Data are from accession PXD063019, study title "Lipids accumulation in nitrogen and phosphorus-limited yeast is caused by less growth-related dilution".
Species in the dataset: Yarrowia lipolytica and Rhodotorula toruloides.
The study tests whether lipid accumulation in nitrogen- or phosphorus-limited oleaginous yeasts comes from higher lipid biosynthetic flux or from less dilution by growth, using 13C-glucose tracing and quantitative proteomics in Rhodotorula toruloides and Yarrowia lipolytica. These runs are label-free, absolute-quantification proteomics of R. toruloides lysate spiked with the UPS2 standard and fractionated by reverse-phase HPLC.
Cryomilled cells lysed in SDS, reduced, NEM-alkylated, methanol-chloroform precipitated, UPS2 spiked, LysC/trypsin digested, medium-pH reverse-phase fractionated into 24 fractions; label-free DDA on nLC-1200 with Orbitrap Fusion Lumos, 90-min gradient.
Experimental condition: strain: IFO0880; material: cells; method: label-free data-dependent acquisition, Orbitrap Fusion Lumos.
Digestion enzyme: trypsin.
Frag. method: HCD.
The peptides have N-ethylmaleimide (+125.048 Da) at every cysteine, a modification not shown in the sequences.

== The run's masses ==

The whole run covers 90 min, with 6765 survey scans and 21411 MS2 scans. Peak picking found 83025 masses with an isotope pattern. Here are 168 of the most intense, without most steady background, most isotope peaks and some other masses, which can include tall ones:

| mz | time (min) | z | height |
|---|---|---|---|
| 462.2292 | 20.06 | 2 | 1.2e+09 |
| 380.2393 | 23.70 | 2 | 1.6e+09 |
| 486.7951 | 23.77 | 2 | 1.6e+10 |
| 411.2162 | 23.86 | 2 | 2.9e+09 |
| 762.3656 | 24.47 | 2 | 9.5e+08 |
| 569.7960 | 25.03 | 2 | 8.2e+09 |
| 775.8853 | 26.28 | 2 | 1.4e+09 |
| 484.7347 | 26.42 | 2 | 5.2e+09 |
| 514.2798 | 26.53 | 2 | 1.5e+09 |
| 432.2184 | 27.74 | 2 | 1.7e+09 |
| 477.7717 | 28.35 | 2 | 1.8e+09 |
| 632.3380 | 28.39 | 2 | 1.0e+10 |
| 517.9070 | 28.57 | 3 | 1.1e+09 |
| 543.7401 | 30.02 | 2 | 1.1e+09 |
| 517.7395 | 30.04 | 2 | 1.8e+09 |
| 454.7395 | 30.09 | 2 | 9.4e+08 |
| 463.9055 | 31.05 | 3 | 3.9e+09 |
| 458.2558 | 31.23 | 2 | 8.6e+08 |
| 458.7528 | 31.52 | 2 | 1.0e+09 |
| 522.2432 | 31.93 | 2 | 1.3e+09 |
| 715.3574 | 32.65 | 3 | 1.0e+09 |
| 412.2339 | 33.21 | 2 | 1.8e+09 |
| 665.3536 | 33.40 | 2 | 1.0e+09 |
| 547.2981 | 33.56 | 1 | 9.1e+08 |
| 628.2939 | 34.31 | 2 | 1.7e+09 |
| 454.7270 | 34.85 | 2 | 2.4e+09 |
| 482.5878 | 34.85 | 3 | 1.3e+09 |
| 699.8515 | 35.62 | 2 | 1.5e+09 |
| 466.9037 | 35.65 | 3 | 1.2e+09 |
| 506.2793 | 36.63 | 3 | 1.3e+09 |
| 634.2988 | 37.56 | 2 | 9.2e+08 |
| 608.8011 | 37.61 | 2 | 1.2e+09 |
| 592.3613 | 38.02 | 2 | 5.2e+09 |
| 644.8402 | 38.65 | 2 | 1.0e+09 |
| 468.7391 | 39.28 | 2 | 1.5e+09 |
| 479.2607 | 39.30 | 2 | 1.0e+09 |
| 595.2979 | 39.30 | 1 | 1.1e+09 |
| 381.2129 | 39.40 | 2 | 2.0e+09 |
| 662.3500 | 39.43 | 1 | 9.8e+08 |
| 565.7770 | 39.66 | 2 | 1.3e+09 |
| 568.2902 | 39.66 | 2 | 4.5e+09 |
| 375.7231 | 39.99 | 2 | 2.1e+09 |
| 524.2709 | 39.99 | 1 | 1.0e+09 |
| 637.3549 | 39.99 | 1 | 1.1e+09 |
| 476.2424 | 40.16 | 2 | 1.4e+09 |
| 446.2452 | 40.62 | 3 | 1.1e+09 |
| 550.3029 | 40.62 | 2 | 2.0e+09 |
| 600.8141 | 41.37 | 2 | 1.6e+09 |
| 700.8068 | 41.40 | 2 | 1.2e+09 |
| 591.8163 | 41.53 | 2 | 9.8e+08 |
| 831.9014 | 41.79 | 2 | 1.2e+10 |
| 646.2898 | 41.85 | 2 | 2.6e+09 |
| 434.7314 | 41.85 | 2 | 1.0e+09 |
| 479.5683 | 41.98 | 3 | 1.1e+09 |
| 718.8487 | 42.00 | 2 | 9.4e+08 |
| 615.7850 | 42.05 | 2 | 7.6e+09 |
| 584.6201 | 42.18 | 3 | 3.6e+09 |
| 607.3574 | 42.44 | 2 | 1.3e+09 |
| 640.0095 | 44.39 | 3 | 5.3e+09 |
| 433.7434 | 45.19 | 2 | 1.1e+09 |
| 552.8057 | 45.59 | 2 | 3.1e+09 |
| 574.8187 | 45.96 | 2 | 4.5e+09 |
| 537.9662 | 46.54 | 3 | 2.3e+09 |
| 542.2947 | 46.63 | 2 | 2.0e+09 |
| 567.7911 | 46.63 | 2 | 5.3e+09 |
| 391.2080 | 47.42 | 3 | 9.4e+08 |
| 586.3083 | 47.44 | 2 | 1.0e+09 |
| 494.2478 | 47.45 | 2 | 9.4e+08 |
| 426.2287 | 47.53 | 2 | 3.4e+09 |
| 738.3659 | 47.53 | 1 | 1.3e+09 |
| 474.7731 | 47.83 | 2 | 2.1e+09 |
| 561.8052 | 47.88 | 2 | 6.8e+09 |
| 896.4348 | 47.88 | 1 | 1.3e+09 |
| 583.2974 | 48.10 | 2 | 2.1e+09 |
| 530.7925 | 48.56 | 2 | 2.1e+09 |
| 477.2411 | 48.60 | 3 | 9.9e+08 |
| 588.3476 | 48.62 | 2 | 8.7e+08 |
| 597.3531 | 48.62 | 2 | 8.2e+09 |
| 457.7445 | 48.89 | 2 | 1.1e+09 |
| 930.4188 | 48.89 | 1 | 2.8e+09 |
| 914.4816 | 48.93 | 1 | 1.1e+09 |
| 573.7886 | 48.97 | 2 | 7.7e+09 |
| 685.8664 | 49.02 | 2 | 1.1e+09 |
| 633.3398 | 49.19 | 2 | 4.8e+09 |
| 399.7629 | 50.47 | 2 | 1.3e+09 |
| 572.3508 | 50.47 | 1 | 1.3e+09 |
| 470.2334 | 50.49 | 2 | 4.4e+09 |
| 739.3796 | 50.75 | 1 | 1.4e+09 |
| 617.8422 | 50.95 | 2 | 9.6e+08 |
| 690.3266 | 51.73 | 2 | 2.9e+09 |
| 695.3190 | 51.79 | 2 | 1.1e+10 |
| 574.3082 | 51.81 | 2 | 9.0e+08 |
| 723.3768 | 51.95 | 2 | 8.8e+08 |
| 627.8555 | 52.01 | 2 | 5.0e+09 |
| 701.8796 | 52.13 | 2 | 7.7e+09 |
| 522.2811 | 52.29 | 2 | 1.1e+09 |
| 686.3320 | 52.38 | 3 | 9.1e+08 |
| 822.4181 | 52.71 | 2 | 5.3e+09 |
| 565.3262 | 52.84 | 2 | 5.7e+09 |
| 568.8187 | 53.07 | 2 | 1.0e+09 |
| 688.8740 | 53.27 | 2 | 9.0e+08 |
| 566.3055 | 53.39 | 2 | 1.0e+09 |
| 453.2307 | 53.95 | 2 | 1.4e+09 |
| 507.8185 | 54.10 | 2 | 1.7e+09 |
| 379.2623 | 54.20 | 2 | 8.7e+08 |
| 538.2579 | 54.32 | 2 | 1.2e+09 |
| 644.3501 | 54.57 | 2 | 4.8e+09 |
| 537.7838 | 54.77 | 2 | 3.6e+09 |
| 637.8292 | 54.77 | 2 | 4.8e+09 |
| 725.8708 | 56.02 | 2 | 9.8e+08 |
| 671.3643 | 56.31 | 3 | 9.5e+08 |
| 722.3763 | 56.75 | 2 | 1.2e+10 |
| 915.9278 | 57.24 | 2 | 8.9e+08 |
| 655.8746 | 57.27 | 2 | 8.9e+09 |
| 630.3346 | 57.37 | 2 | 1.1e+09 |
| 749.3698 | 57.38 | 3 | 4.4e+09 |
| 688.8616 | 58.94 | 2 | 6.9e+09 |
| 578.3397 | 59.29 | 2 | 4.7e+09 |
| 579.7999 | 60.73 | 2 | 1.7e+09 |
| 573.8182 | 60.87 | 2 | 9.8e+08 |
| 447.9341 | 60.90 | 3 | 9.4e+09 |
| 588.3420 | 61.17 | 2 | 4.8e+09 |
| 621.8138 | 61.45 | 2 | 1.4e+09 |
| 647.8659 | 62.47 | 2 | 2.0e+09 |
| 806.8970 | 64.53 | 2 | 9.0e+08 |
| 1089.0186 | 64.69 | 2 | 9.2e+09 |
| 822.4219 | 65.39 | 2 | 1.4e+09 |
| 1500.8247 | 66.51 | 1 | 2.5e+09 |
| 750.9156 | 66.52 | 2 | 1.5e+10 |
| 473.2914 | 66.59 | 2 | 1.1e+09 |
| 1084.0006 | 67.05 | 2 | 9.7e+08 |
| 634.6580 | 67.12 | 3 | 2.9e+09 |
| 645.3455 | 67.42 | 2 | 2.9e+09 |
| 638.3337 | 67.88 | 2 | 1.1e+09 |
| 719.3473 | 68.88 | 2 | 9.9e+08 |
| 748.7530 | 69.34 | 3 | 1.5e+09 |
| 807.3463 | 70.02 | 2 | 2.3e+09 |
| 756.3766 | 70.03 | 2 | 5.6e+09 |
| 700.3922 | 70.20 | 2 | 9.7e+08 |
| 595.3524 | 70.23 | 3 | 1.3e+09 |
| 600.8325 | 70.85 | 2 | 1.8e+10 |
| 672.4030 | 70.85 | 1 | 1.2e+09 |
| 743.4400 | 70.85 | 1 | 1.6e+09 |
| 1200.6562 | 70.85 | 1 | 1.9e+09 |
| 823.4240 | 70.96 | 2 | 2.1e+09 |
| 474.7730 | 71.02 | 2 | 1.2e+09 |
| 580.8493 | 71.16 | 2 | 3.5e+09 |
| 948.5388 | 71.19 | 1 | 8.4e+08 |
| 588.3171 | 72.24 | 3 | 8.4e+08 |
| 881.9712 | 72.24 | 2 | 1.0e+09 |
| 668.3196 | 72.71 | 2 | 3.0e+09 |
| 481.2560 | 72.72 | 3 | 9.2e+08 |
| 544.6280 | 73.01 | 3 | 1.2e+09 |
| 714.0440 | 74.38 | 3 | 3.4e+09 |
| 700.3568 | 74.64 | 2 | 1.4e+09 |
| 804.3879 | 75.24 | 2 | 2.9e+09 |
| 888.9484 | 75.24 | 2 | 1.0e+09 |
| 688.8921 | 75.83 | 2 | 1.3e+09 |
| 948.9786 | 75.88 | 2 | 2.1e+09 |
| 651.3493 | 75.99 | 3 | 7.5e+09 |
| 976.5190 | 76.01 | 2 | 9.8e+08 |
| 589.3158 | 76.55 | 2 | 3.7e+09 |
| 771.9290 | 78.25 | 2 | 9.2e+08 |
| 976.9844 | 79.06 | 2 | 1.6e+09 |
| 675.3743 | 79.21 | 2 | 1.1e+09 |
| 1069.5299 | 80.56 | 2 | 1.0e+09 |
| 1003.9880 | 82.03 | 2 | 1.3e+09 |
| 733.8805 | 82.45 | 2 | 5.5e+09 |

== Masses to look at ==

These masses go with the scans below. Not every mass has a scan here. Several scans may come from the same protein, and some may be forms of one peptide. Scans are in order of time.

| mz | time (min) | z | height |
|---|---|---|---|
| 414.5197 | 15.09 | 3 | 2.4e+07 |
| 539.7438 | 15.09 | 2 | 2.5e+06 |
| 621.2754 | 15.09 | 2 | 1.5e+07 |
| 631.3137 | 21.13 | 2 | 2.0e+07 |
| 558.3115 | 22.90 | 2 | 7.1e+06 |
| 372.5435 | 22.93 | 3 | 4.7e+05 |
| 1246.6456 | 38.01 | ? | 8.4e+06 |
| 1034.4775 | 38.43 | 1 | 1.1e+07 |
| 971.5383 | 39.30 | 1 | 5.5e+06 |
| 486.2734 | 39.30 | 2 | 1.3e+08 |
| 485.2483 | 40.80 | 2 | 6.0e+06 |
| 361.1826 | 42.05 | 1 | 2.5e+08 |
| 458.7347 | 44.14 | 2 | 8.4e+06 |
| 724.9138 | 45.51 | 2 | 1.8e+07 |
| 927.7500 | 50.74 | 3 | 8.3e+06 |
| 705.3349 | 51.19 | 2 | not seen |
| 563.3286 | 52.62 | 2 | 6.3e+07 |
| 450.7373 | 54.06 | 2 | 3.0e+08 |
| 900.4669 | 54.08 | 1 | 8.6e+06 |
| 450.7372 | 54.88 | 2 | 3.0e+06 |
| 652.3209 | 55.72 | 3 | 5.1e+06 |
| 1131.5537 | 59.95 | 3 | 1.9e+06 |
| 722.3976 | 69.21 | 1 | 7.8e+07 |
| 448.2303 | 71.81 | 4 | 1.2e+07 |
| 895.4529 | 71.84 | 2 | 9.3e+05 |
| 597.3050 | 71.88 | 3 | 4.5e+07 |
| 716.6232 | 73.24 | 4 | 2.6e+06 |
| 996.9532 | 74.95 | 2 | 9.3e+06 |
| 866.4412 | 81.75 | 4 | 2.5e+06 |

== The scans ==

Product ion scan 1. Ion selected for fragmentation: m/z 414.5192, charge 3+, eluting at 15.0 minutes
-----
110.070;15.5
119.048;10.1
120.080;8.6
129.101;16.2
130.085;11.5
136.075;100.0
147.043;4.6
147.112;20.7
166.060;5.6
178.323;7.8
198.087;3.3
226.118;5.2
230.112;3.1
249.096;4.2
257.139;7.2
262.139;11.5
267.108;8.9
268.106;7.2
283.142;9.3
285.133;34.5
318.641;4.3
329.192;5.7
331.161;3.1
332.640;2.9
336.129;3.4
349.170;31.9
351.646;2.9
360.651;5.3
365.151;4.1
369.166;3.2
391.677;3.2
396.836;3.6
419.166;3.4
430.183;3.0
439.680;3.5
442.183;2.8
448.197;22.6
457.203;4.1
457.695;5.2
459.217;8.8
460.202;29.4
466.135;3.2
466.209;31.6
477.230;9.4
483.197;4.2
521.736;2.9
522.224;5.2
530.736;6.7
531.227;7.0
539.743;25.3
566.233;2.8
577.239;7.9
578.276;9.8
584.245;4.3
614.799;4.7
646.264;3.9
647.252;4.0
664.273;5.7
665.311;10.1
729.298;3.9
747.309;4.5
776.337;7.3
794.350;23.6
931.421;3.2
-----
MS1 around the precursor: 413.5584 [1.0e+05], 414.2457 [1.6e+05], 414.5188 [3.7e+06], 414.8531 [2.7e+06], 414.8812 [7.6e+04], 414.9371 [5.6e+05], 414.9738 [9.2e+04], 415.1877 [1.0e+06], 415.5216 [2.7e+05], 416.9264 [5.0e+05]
Assignments:
147.11 y1
262.14 y2
349.17 y3
477.23 y4
578.28 y5
665.31 y6
794.35 y7
466.21 y8++
539.74 y9++
448.20 b3
577.24 b4
664.27 b5
332.64 b5++
129.10 y1-H2O
130.09 y1-NH3
331.16 y3-H2O
459.22 y4-H2O
460.20 y4-NH3
230.11 y4-H2O++
776.34 y7-H2O
457.20 y8-H2O++
457.70 y8-NH3++
530.74 y9-H2O++
531.23 y9-NH3++
430.18 b3-H2O
646.26 b5-H2O
747.31 b6-H2O
283.14 a2
249.10 HE-H2O internal
257.14 FH-CO internal
267.11 HE internal
285.13 FH internal
110.07 H immonium
120.08 F immonium
136.08 Y immonium
Assignment: YFHESTQSDK, confident

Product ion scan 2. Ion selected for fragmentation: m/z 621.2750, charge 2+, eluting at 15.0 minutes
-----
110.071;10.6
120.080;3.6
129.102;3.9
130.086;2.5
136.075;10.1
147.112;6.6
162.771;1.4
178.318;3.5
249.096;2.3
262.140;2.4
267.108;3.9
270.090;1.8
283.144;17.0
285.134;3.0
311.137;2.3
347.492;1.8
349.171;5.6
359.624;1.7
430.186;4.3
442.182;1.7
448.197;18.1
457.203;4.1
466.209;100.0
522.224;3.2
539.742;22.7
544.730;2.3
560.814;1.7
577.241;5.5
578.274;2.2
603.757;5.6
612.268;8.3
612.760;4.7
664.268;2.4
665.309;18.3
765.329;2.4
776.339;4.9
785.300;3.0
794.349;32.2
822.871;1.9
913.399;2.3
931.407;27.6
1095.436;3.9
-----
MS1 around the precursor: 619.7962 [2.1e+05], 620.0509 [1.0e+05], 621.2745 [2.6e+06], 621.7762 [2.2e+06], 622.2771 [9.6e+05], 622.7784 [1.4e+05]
Same neutral mass as scan 1, at another charge and at about the same time. Recurring here: that scan's y1, y2, y3, y5, y6, y7, y8++ and y9++.
Assignments:
147.11 y1
262.14 y2
349.17 y3
578.27 y5
665.31 y6
794.35 y7
931.41 y8
466.21 y8++
539.74 y9++
311.14 b2
448.20 b3
577.24 b4
664.27 b5
765.33 b6
1095.44 b9
129.10 y1-H2O
130.09 y1-NH3
776.34 y7-H2O
913.40 y8-H2O
457.20 y8-H2O++
430.19 b3-H2O
283.14 a2
612.27 precursor-H2O++
612.76 precursor-NH3++
249.10 HE-H2O internal
267.11 HE internal
285.13 FH internal
110.07 H immonium
120.08 F immonium
136.08 Y immonium
Assignment: YFHESTQSDK, confident

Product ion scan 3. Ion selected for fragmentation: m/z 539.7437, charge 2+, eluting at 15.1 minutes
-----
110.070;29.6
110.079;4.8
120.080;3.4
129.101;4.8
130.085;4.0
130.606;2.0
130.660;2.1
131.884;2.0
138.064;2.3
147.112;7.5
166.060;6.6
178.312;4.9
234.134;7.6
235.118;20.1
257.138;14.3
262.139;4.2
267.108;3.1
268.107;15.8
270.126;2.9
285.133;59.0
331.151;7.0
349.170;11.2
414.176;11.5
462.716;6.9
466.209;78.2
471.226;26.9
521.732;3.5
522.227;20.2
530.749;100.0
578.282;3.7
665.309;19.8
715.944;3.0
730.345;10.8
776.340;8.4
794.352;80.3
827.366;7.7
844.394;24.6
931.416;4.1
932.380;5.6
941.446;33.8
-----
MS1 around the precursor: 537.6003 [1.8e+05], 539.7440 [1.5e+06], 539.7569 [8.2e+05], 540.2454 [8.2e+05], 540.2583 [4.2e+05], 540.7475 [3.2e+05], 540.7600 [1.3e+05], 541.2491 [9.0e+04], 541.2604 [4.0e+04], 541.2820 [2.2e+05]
Compared with scan 2, this peptide measures about 163.06 Da lighter. The two peak together, so the shorter may have broken off the longer in the ion source. Shared peaks include that scan's y1, y2, y3, y5, y6, y7, y8 and y8++. Shifted by that mass: that scan's b3 to 285.13 (b2 here), b4 to 414.18 (b3 here), b9 to 932.38 (b8 here).
Assignments:
147.11 y1
262.14 y2
349.17 y3
578.28 y5
665.31 y6
794.35 y7
931.42 y8
466.21 y8++
285.13 b2
414.18 b3
932.38 b8
129.10 y1-H2O
130.09 y1-NH3
776.34 y7-H2O
257.14 a2
267.11 HE internal
110.07 H immonium
120.08 F immonium
Assignment: FHESTQSDK, confident

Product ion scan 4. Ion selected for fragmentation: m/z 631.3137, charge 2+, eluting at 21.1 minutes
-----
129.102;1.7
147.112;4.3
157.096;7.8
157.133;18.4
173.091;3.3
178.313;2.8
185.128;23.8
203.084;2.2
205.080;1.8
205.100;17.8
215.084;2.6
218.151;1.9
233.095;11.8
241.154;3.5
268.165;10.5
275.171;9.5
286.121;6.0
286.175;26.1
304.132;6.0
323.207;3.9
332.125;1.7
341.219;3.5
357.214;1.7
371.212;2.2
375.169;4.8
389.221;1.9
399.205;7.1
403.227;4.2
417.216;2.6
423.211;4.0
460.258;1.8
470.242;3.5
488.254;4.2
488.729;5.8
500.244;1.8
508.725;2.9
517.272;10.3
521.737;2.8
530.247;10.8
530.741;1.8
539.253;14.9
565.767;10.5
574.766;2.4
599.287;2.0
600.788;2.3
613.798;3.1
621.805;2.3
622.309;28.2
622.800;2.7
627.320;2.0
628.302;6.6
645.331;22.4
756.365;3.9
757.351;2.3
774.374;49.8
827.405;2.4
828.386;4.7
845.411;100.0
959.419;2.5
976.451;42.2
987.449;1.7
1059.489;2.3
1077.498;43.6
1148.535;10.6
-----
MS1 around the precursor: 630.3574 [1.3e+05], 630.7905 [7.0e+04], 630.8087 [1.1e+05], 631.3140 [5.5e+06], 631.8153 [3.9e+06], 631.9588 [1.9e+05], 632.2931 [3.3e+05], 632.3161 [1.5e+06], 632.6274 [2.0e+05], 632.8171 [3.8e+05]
Assignments:
147.11 y1
218.15 y2
275.17 y3
403.23 y4
517.27 y5
645.33 y6
774.37 y7
845.41 y8
423.21 y8++
976.45 y9
488.73 y9++
1077.50 y10
539.25 y10++
1148.54 y11
574.77 y11++
185.13 b2
286.18 b3
417.22 b4
488.25 b5
987.45 b9
129.10 y1-H2O
500.24 y5-NH3
628.30 y6-NH3
756.37 y7-H2O
757.35 y7-NH3
827.41 y8-H2O
828.39 y8-NH3
959.42 y9-NH3
1059.49 y10-H2O
530.25 y10-H2O++
530.74 y10-NH3++
565.77 y11-H2O++
268.17 b3-H2O
399.21 b4-H2O
470.24 b5-H2O
599.29 b6-H2O
157.13 a2
389.22 a4
460.26 a5
622.31 precursor-H2O++
622.80 precursor-NH3++
173.09 AT internal
203.08 MA internal
205.10 TM-CO internal
215.08 TM-H2O internal
233.10 TM internal
286.12 ATM-H2O internal
304.13 ATM internal
332.13 MAE internal
375.17 ATMA internal
Assignment: LATMAEQNQGAK, confident

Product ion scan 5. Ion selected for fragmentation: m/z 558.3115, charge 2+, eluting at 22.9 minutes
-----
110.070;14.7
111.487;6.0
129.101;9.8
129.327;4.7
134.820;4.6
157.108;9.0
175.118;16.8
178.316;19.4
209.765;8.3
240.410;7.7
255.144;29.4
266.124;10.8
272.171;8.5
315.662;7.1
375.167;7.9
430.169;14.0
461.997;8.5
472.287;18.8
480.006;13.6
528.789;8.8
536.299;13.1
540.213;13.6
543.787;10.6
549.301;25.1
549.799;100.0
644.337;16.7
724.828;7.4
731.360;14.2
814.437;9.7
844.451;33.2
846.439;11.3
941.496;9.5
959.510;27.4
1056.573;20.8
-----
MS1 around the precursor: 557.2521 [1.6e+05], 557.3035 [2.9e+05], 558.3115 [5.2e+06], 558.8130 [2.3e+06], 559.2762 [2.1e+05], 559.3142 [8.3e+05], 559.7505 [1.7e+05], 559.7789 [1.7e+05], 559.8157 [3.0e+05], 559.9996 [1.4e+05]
Assignments:
175.12 y1
272.17 y2
472.29 y4
846.44 y8
959.51 y9
644.34 b6
731.36 b7
844.45 b8
941.50 b9
157.11 y1-H2O
255.14 y2-NH3
549.30 precursor-H2O++
549.80 precursor-NH3++
Assignment: RITSGESIPR, confident

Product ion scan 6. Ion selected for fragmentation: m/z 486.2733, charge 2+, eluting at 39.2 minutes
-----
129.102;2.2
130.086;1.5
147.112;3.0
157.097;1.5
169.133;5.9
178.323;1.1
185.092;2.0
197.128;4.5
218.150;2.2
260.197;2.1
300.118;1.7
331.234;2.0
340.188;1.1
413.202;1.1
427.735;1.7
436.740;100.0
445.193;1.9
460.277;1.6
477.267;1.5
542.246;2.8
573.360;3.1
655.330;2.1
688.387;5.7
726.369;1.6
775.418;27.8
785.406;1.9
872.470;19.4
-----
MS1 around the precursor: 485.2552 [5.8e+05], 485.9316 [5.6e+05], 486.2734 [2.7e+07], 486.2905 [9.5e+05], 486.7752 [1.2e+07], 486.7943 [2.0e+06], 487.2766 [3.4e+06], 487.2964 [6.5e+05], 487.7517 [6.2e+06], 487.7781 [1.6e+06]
Assignments:
147.11 y1
218.15 y2
331.23 y3
460.28 y4
573.36 y5
688.39 y6
775.42 y7
872.47 y8
436.74 y8++
197.13 b2
129.10 y1-H2O
130.09 y1-NH3
427.74 y8-H2O++
169.13 a2
477.27 precursor-H2O++
157.10 PS-CO internal
185.09 PS internal
300.12 PSD internal
413.20 PSDI internal
445.19 SDIE internal
542.25 PSDIE internal
655.33 PSDIEI internal
Assignment: VPSDIEIAK, confident

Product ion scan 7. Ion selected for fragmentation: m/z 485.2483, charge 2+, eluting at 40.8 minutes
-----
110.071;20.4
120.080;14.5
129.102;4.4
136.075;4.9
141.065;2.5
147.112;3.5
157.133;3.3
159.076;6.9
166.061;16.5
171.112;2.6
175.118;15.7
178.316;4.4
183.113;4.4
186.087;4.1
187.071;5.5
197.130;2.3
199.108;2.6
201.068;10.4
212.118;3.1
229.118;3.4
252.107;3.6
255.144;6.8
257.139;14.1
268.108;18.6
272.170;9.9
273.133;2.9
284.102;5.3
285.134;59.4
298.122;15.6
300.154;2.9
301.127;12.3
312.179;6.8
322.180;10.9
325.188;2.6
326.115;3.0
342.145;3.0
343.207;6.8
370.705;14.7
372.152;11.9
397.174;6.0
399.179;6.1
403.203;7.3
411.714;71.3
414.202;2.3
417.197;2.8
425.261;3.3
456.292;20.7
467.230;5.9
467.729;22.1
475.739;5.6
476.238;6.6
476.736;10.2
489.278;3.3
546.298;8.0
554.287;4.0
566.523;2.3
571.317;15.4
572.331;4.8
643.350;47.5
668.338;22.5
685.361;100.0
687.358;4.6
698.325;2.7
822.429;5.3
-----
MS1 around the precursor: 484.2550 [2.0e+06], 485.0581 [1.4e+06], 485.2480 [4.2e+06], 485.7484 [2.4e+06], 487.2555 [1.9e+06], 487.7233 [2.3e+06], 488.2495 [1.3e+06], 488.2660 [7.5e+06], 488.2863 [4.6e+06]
Assignments:
175.12 y1
272.17 y2
343.21 y3
456.29 y4
571.32 y5
685.36 y6
822.43 y7
411.71 y7++
285.13 b2
399.18 b3
698.33 b6
255.14 y2-NH3
554.29 y5-NH3
668.34 y6-NH3
403.20 y7-NH3++
257.14 a2
476.24 precursor-H2O++
476.74 precursor-NH3++
229.12 DL internal
252.11 HN internal
300.15 DLA internal
110.07 H immonium
120.08 F immonium
Assignment: FHNDLAPR, confident

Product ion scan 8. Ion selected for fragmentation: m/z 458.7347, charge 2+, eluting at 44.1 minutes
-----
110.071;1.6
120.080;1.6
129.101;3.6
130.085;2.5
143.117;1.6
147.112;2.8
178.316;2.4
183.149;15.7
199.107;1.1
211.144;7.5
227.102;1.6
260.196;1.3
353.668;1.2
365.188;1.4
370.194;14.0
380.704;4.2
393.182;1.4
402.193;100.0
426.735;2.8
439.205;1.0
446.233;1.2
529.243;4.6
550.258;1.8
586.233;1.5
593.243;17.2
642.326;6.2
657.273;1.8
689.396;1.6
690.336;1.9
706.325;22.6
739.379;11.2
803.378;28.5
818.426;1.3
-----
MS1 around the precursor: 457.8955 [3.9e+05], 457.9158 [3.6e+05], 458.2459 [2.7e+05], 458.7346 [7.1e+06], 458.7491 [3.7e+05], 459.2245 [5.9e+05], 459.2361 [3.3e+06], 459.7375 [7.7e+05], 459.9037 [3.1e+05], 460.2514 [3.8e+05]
Assignments:
147.11 y1
365.19 y3
593.24 y4
706.33 y5
353.67 y5++
803.38 y6
402.19 y6++
211.14 b2
129.10 y1-H2O
130.09 y1-NH3
529.24 y4-CH4SO
642.33 y5-CH4SO
739.38 y6-CH4SO
370.19 y6-CH4SO++
183.15 a2
426.74 precursor-CH4SO++
586.23 PICM[+15.9949] internal
657.27 PICM[+15.9949]A internal
Assignment: LPICM[+15.9949]AK, confident

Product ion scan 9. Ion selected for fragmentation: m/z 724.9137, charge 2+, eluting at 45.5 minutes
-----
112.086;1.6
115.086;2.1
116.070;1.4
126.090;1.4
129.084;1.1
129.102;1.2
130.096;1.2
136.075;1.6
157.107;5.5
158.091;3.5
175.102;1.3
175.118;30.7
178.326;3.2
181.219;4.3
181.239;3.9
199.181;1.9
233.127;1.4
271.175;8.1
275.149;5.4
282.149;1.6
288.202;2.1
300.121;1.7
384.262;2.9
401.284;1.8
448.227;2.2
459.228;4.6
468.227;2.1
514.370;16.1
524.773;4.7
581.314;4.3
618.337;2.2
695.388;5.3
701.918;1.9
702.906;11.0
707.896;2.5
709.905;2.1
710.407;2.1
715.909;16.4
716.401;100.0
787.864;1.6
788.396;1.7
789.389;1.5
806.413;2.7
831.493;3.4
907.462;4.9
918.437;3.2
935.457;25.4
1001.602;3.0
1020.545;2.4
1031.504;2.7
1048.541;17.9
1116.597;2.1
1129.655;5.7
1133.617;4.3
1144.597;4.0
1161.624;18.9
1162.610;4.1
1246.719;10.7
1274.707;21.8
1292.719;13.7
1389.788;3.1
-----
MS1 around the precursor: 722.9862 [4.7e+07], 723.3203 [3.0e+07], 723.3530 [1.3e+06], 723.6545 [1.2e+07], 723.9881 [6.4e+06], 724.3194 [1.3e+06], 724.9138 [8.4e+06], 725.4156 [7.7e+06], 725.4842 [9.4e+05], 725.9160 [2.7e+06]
Assignments: none
Assignment: no reliable match

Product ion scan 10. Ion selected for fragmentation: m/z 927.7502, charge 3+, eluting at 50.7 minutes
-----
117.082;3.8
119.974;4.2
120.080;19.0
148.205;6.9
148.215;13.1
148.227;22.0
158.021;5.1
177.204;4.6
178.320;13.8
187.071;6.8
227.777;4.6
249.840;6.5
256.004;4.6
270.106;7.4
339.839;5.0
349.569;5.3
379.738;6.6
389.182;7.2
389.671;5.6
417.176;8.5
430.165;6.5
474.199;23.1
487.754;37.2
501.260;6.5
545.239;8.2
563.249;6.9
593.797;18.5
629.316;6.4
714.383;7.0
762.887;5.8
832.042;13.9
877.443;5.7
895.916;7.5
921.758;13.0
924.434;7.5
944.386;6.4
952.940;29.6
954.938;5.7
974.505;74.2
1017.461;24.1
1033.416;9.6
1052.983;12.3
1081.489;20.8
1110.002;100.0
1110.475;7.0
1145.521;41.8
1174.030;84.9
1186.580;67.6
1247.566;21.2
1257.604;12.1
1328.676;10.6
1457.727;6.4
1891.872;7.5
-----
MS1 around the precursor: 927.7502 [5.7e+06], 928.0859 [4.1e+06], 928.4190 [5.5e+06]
Assignments:
501.26 y4
714.38 y6
877.44 y7
974.51 y8
487.75 y8++
1186.58 y10
593.80 y10++
1257.60 y11
629.32 y11++
1328.68 y12
895.92 y16++
924.43 y17++
952.94 y18++
1017.46 y19++
1052.98 y20++
1081.49 y21++
1110.00 y22++
1145.52 y23++
1174.03 y24++
1247.57 y25++
832.04 y25+++
187.07 b2
563.25 b6
270.11 b3-H2O
417.18 b4-H2O
474.20 b5-H2O
545.24 b6-H2O
921.76 precursor-H2O+++
120.08 F immonium
Assignment: EGTFGAGGAEGGGFEEAAPDPYGRPQEK, confident

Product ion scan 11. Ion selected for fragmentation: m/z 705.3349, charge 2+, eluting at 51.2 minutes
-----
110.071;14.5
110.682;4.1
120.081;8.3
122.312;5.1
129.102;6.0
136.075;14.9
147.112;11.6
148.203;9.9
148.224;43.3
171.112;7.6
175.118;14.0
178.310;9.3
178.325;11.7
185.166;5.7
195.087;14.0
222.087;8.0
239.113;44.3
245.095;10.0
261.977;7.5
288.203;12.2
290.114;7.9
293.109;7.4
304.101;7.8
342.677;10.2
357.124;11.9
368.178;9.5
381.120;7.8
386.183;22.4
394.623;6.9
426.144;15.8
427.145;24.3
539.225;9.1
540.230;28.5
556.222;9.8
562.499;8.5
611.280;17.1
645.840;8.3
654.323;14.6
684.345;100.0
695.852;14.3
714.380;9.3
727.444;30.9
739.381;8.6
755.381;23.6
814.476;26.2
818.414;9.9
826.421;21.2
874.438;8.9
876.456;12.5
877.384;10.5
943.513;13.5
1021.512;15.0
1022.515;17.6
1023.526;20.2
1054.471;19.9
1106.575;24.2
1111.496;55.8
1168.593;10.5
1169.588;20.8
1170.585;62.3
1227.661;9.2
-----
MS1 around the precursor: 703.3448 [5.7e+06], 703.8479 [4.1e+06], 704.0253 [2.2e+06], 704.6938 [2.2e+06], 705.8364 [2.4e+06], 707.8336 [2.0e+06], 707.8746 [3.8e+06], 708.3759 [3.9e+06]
Assignments:
175.12 y1
684.35 y5
755.38 y6
826.42 y7
1054.47 y8
1111.50 y9
171.11 b2
611.28 y10-H2O++
357.12 GCA internal
Assignment: VAQGCAAPPEWR, confident

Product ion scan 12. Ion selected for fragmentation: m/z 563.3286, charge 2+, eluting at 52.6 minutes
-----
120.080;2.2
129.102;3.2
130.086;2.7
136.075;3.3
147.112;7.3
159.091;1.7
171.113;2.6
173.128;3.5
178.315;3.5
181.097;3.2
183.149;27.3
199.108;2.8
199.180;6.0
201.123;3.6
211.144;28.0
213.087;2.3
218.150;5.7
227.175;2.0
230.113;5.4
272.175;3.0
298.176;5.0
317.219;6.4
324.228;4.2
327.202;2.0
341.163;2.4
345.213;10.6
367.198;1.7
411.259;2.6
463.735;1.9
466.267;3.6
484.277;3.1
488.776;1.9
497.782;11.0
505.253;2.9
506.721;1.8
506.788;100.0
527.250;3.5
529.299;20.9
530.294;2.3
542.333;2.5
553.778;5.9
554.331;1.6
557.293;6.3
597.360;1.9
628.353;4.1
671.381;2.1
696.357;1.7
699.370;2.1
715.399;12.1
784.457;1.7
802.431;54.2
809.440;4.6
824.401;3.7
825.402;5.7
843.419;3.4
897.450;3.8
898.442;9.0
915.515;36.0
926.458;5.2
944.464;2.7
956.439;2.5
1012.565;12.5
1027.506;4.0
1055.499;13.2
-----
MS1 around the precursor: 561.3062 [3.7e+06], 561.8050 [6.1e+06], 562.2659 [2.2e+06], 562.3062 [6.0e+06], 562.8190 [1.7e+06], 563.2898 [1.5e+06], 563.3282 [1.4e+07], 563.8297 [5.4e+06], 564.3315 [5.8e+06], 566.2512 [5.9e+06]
Assignments:
147.11 y1
218.15 y2
317.22 y3
529.30 y5
715.40 y7
802.43 y8
915.52 y9
1012.57 y10
506.79 y10++
211.14 b2
324.23 b3
411.26 b4
597.36 b6
809.44 b8
129.10 y1-H2O
130.09 y1-NH3
201.12 y2-NH3
497.78 y10-H2O++
183.15 a2
171.11 VA internal
213.09 PD internal
298.18 PLS internal
484.28 PLSSV internal
Assignment: IPLSSVPDVAK, confident

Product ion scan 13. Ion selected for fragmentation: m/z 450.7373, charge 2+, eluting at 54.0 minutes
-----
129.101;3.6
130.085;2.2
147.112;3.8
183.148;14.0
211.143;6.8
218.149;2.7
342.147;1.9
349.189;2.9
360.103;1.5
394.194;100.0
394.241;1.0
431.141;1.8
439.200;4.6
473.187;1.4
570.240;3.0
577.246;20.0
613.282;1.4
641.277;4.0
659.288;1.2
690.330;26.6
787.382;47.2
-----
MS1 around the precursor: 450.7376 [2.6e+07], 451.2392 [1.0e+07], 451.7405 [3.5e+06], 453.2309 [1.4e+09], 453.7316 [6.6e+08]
Against scan 8, this peptide measures about 15.99 Da lighter. Shared peaks include scan 8's b2 and y1. Moved by the same mass, divided by the ion's charge: scan 8's y3 to 349.19, y4 to 577.25, y5 to 690.33, y6 to 787.38, y6++ to 394.19.
Assignments:
147.11 y1
218.15 y2
349.19 y3
577.25 y4
690.33 y5
787.38 y6
394.19 y6++
211.14 b2
129.10 y1-H2O
130.09 y1-NH3
183.15 a2
342.15 IC internal
360.10 CM internal
431.14 CMA internal
439.20 PIC internal
473.19 ICM internal
570.24 PICM internal
641.28 PICMA internal
Assignment: LPICMAK, confident

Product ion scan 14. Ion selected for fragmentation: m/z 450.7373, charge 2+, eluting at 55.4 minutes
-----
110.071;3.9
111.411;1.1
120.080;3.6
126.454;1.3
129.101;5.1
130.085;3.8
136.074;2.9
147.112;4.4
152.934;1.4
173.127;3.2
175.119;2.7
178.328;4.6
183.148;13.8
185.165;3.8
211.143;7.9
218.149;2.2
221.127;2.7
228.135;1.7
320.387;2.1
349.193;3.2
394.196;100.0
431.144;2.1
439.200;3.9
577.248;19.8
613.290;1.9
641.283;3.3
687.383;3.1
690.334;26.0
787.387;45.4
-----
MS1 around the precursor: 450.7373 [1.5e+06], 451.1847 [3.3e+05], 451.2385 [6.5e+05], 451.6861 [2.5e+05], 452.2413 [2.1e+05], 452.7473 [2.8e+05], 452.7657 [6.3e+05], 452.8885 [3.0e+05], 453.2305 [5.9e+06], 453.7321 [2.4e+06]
Same precursor as scan 13. Recurring here: that scan's b2, y1, y2, y3, y4, y5, y6 and y6++.
Assignments:
147.11 y1
218.15 y2
349.19 y3
577.25 y4
690.33 y5
787.39 y6
394.20 y6++
211.14 b2
129.10 y1-H2O
130.09 y1-NH3
183.15 a2
431.14 CMA internal
439.20 PIC internal
641.28 PICMA internal
Assignment: LPICMAK, confident

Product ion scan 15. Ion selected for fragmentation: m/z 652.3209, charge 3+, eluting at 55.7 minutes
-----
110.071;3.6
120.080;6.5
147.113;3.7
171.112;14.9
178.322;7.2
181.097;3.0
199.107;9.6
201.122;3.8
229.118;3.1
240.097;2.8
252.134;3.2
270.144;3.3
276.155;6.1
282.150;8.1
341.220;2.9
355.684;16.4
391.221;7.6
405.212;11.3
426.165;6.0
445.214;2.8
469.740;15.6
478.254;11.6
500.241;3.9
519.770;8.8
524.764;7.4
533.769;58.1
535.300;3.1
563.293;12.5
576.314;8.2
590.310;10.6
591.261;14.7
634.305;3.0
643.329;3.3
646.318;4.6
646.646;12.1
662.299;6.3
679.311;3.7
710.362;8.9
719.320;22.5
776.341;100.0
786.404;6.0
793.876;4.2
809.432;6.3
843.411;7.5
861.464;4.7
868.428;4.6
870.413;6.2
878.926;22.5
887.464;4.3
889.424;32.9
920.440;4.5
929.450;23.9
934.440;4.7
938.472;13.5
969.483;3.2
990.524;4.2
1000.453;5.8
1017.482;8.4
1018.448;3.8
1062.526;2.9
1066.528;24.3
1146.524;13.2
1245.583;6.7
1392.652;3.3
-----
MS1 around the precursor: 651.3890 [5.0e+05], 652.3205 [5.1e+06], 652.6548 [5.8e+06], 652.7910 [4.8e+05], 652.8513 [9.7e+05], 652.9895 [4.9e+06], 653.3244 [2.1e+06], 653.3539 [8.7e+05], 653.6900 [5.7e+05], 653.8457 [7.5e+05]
Assignments: none
Assignment: unknown

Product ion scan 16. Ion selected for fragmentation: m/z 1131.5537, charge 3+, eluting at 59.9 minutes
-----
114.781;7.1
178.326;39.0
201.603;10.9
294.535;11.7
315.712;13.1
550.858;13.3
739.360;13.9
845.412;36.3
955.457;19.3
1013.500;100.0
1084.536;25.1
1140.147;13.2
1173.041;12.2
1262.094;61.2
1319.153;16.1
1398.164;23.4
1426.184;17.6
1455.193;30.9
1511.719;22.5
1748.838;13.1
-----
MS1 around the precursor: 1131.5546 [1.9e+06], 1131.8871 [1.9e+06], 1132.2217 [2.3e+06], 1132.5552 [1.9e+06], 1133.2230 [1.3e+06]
Assignments:
845.41 y9
1013.50 y11
1084.54 y12
955.46 y20++
1262.09 y26++
1426.18 y30++
1511.72 y32++
Assignment: ALSVNGGSALPSRDGTPTPLGMNDAPAPASEAGSAR, possible

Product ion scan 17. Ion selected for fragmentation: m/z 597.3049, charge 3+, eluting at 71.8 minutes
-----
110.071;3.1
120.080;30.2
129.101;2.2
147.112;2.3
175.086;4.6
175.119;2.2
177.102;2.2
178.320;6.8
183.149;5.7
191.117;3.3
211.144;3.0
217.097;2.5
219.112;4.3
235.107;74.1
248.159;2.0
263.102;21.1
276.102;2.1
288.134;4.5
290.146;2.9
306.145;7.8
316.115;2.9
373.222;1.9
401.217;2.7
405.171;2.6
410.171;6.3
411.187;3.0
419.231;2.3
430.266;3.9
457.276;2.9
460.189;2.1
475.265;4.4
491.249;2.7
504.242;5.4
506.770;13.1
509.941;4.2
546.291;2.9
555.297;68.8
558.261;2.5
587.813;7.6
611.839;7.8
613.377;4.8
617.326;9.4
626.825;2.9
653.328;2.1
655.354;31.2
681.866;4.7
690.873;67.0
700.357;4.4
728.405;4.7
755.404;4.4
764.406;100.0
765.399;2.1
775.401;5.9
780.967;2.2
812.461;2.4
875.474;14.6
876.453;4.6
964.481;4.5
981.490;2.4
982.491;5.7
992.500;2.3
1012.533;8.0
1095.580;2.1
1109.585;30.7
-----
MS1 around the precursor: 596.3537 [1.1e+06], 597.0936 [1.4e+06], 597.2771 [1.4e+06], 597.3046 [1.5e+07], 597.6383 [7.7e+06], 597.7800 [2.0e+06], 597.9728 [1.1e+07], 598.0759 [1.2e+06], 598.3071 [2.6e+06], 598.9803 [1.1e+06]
Assignments:
147.11 y1
457.28 y5
613.38 y6
728.41 y7
875.47 y8
1012.53 y9
506.77 y9++
1109.59 y10
555.30 y10++
611.84 y11++
655.35 y12++
690.87 y13++
764.41 y14++
509.94 y14+++
263.10 b2
410.17 b3
129.10 y1-H2O
546.29 y10-H2O++
681.87 y13-H2O++
755.40 y14-H2O++
235.11 a2
183.15 LP-CO internal
191.12 FA-CO internal
211.14 LP internal
219.11 FA internal
288.13 FAS-H2O internal
306.15 FAS internal
419.23 FASL internal
110.07 H immonium
120.08 F immonium
Assignment: DFFASLPHFDRPGVGK, confident

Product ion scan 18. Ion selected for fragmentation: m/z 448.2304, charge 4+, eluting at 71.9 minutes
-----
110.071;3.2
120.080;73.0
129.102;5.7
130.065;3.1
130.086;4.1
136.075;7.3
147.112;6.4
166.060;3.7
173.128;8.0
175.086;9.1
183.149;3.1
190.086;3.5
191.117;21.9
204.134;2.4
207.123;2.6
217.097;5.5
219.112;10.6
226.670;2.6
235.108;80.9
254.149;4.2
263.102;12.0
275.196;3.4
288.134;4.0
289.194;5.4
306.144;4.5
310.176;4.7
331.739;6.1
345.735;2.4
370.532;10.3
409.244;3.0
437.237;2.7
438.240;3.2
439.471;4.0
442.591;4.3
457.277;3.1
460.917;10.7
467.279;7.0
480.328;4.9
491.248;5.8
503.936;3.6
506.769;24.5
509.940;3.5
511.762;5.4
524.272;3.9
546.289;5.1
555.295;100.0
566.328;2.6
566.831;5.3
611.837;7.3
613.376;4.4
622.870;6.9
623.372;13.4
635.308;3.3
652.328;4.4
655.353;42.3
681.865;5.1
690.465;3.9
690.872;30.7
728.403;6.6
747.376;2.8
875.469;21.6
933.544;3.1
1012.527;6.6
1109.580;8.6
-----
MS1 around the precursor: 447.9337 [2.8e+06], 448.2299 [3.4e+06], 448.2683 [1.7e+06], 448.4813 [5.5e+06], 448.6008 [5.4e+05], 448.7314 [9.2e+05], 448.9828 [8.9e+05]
The same neutral mass as scan 17, in a different charge state and at about the same time. Recurring here: that scan's y9, y9++, y10, y10++, y11++, y12++, y13++ and y14+++.
Assignments:
147.11 y1
204.13 y2
457.28 y5
613.38 y6
728.40 y7
875.47 y8
438.24 y8++
1012.53 y9
506.77 y9++
1109.58 y10
555.30 y10++
370.53 y10+++
611.84 y11++
655.35 y12++
437.24 y12+++
690.87 y13++
460.92 y13+++
509.94 y14+++
263.10 b2
129.10 y1-H2O
130.09 y1-NH3
546.29 y10-H2O++
681.87 y13-H2O++
235.11 a2
191.12 FA-CO internal
219.11 FA internal
254.15 PGV internal
288.13 FAS-H2O internal
306.14 FAS internal
110.07 H immonium
120.08 F immonium
Assignment: DFFASLPHFDRPGVGK, confident

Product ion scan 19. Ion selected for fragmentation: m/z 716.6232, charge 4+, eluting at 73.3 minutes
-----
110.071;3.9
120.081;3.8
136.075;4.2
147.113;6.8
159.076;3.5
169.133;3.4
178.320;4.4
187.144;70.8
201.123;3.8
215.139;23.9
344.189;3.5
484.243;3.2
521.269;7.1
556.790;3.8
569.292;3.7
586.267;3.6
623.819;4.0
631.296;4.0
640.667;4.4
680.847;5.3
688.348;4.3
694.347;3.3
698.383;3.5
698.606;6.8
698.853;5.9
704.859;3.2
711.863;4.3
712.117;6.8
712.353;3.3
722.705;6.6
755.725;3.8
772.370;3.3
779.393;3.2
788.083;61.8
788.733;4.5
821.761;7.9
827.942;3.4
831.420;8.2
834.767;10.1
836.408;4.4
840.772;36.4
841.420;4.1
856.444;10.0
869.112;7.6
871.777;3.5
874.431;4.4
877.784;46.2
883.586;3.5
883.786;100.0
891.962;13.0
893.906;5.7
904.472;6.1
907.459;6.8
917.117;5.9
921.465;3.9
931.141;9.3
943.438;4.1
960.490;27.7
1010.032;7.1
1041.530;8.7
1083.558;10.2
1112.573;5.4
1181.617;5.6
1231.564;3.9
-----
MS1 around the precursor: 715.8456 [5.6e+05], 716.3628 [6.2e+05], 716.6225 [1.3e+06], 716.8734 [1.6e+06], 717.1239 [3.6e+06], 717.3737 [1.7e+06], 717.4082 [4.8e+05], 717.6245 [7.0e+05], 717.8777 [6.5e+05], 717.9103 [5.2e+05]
Assignments:
147.11 y1
904.47 y9
1041.53 y10
521.27 y10++
1112.57 y11
556.79 y11++
779.39 y15++
827.94 y16++
856.44 y17++
891.96 y18++
960.49 y19++
640.67 y19+++
1010.03 y20++
1083.56 y21++
722.71 y21+++
755.73 y22+++
1181.62 y23++
788.08 y23+++
821.76 y24+++
840.77 y25+++
883.79 y26+++
921.47 y27+++
215.14 b2
698.38 b7
484.24 b5-H2O
187.14 a2
712.12 precursor-H2O++++
159.08 GT internal
201.12 SI internal
110.07 H immonium
120.08 F immonium
Assignment: TLEGTPVFVHAGPFANIAHGNSSILADK, confident

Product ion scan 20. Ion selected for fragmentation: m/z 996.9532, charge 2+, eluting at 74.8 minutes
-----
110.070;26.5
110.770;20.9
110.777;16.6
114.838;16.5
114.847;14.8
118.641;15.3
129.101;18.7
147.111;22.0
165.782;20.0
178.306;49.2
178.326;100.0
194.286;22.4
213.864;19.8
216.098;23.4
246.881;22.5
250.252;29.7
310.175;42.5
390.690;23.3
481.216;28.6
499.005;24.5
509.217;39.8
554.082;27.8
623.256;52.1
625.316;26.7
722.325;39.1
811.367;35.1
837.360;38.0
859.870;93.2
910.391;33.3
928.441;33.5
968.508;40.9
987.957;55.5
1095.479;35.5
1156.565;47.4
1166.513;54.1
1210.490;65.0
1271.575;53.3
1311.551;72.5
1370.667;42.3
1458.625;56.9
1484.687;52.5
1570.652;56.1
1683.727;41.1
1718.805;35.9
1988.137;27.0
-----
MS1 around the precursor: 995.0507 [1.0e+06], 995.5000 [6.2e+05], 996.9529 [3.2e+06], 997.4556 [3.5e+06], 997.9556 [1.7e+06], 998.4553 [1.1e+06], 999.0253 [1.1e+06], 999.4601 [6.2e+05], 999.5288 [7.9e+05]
Assignments:
147.11 y1
310.18 y2
625.32 y5
928.44 y8
1156.57 y10
1271.58 y11
1370.67 y12
1484.69 y13
811.37 y14++
509.22 b4
623.26 b5
722.33 b6
837.36 b7
1166.51 b10
1570.65 b14
1683.73 b15
129.10 y1-H2O
481.22 a4
987.96 precursor-H2O++
110.07 H immonium
Assignment: [-17.0265]-QPYHNVDLDTMASDLYK, confident

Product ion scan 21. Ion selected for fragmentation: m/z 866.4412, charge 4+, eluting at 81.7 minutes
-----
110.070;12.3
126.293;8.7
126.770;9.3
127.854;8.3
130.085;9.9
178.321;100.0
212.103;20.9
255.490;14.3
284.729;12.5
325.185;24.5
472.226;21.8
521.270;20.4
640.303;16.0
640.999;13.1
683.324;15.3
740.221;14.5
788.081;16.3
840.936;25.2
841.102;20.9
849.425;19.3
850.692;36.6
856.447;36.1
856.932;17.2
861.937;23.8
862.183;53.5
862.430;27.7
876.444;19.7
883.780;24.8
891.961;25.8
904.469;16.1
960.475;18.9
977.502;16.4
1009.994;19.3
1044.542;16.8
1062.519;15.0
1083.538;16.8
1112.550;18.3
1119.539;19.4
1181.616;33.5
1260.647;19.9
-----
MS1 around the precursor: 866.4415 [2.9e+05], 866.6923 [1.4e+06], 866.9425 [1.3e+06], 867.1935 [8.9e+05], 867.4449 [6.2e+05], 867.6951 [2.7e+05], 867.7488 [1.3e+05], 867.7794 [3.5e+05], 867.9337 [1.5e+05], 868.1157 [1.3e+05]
Relative to scan 19, the neutral mass is about 599.27 Da heavier. Recurring here: that scan's y11, y17++, y18++, y19++, y21++, y23++, y23+++ and y26+++.
Assignments:
904.47 y9
521.27 y10++
1112.55 y11
856.45 y17++
891.96 y18++
960.48 y19++
1083.54 y21++
1181.62 y23++
788.08 y23+++
1260.65 y25++
883.78 y26+++
212.10 b2
325.19 b3
472.23 b4
840.94 b15++
876.44 b16++
1062.52 b20++
1119.54 b21++
130.09 y1-NH3
683.32 b6-H2O
861.94 precursor-H2O++++
862.18 precursor-NH3++++
110.07 H immonium
862.43 precursor-NH3++++ M+1
Assignment: PNIM[+15.9949]QTLEGTPVFVHAGPFANIAHGNSSILADK, probable

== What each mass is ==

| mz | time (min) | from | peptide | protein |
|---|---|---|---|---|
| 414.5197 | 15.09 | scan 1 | YFHESTQSDK | C-1-tetrahydrofolate synthase, cytoplasmic (A0A2T0A717) |
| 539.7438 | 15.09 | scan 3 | FHESTQSDK | C-1-tetrahydrofolate synthase, cytoplasmic (A0A2T0A717) |
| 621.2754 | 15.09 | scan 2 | YFHESTQSDK | C-1-tetrahydrofolate synthase, cytoplasmic (A0A2T0A717) |
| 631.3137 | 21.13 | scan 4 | LATMAEQNQGAK | C-1-tetrahydrofolate synthase, cytoplasmic (A0A2T0A717) |
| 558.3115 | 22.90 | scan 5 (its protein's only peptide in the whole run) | RITSGESIPR | BY PROTMAP: gi|342321239|gb|EGU13173.1| Proteophosphoglycan ppg4 [Rhodotorula glutinis ATCC 204091] (A0A0K3CQ34) (rests on one peptide) |
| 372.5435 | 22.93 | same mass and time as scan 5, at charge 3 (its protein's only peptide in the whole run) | RITSGESIPR | BY PROTMAP: gi|342321239|gb|EGU13173.1| Proteophosphoglycan ppg4 [Rhodotorula glutinis ATCC 204091] (A0A0K3CQ34) (rests on one peptide) |
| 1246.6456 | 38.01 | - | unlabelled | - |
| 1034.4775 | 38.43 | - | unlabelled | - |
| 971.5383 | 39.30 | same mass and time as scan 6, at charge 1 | VPSDIEIAK | C-1-tetrahydrofolate synthase, cytoplasmic (A0A2T0A717) |
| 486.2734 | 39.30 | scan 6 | VPSDIEIAK | C-1-tetrahydrofolate synthase, cytoplasmic (A0A2T0A717) |
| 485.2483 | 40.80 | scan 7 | FHNDLAPR | Proteophosphoglycan ppg4 (A0A2S9ZYB9) |
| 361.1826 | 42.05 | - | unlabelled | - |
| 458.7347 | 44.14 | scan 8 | LPICM[+15.9949]AK | C-1-tetrahydrofolate synthase, cytoplasmic (A0A2T0A717) |
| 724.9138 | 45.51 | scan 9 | unlabelled | - |
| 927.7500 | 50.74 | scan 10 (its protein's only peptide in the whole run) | EGTFGAGGAEGGGFEEAAPDPYGRPQEK | BY PROTMAP: gi|647395342|emb|CDR36677.1| RHTO0S02e05380g1_1 [Rhodosporidium toruloides] (A0A0K3CIY2) (rests on one peptide) |
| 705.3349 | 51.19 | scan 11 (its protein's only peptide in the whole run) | VAQGCAAPPEWR | Lipase 2 (A0A511K9X0) (rests on one peptide) |
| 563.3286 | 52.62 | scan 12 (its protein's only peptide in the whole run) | IPLSSVPDVAK | Uncharacterized protein (A0A0K3CKZ6) (rests on one peptide) |
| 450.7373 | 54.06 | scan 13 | LPICMAK | C-1-tetrahydrofolate synthase, cytoplasmic (A0A2T0A717) |
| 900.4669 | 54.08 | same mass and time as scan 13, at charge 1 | LPICMAK | C-1-tetrahydrofolate synthase, cytoplasmic (A0A2T0A717) |
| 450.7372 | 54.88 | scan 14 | LPICMAK | C-1-tetrahydrofolate synthase, cytoplasmic (A0A2T0A717) |
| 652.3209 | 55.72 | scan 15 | unlabelled | - |
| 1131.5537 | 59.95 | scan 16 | ALSVNGGSALPSRDGTPTPLGMNDAPAPASEAGSAR (uncertain) | ATPase (A0A2T0A3B3), if the peptide is right |
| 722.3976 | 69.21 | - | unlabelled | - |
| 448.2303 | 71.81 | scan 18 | DFFASLPHFDRPGVGK | Proteophosphoglycan ppg4 (A0A2S9ZYB9) |
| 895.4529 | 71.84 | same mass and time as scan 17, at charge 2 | DFFASLPHFDRPGVGK | Proteophosphoglycan ppg4 (A0A2S9ZYB9) |
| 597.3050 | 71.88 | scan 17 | DFFASLPHFDRPGVGK | Proteophosphoglycan ppg4 (A0A2S9ZYB9) |
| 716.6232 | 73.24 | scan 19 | TLEGTPVFVHAGPFANIAHGNSSILADK | C-1-tetrahydrofolate synthase, cytoplasmic (A0A2T0A717) |
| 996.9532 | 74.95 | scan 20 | [-17.0265]-QPYHNVDLDTMASDLYK | ATPase (A0A2T0A3B3) |
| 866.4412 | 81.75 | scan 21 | PNIM[+15.9949]QTLEGTPVFVHAGPFANIAHGNSSILADK | C-1-tetrahydrofolate synthase, cytoplasmic (A0A2T0A717) |

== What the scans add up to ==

- Scans 1, 2, 3, 4, 6, 8, 13, 14, 19 and 21: 7 peptides of C-1-tetrahydrofolate synthase, cytoplasmic (AAT19DRAFT_15366, A0A2T0A717). These scans cover residues 60-71, 384-392, 532-541, 689-721 and 936-942 of its 1010 residues.
- Scans 7, 17 and 18: 2 peptides of Proteophosphoglycan ppg4 (AAT19DRAFT_10915, A0A2S9ZYB9). These scans cover residues 49-64 and 683-690 of its 731 residues.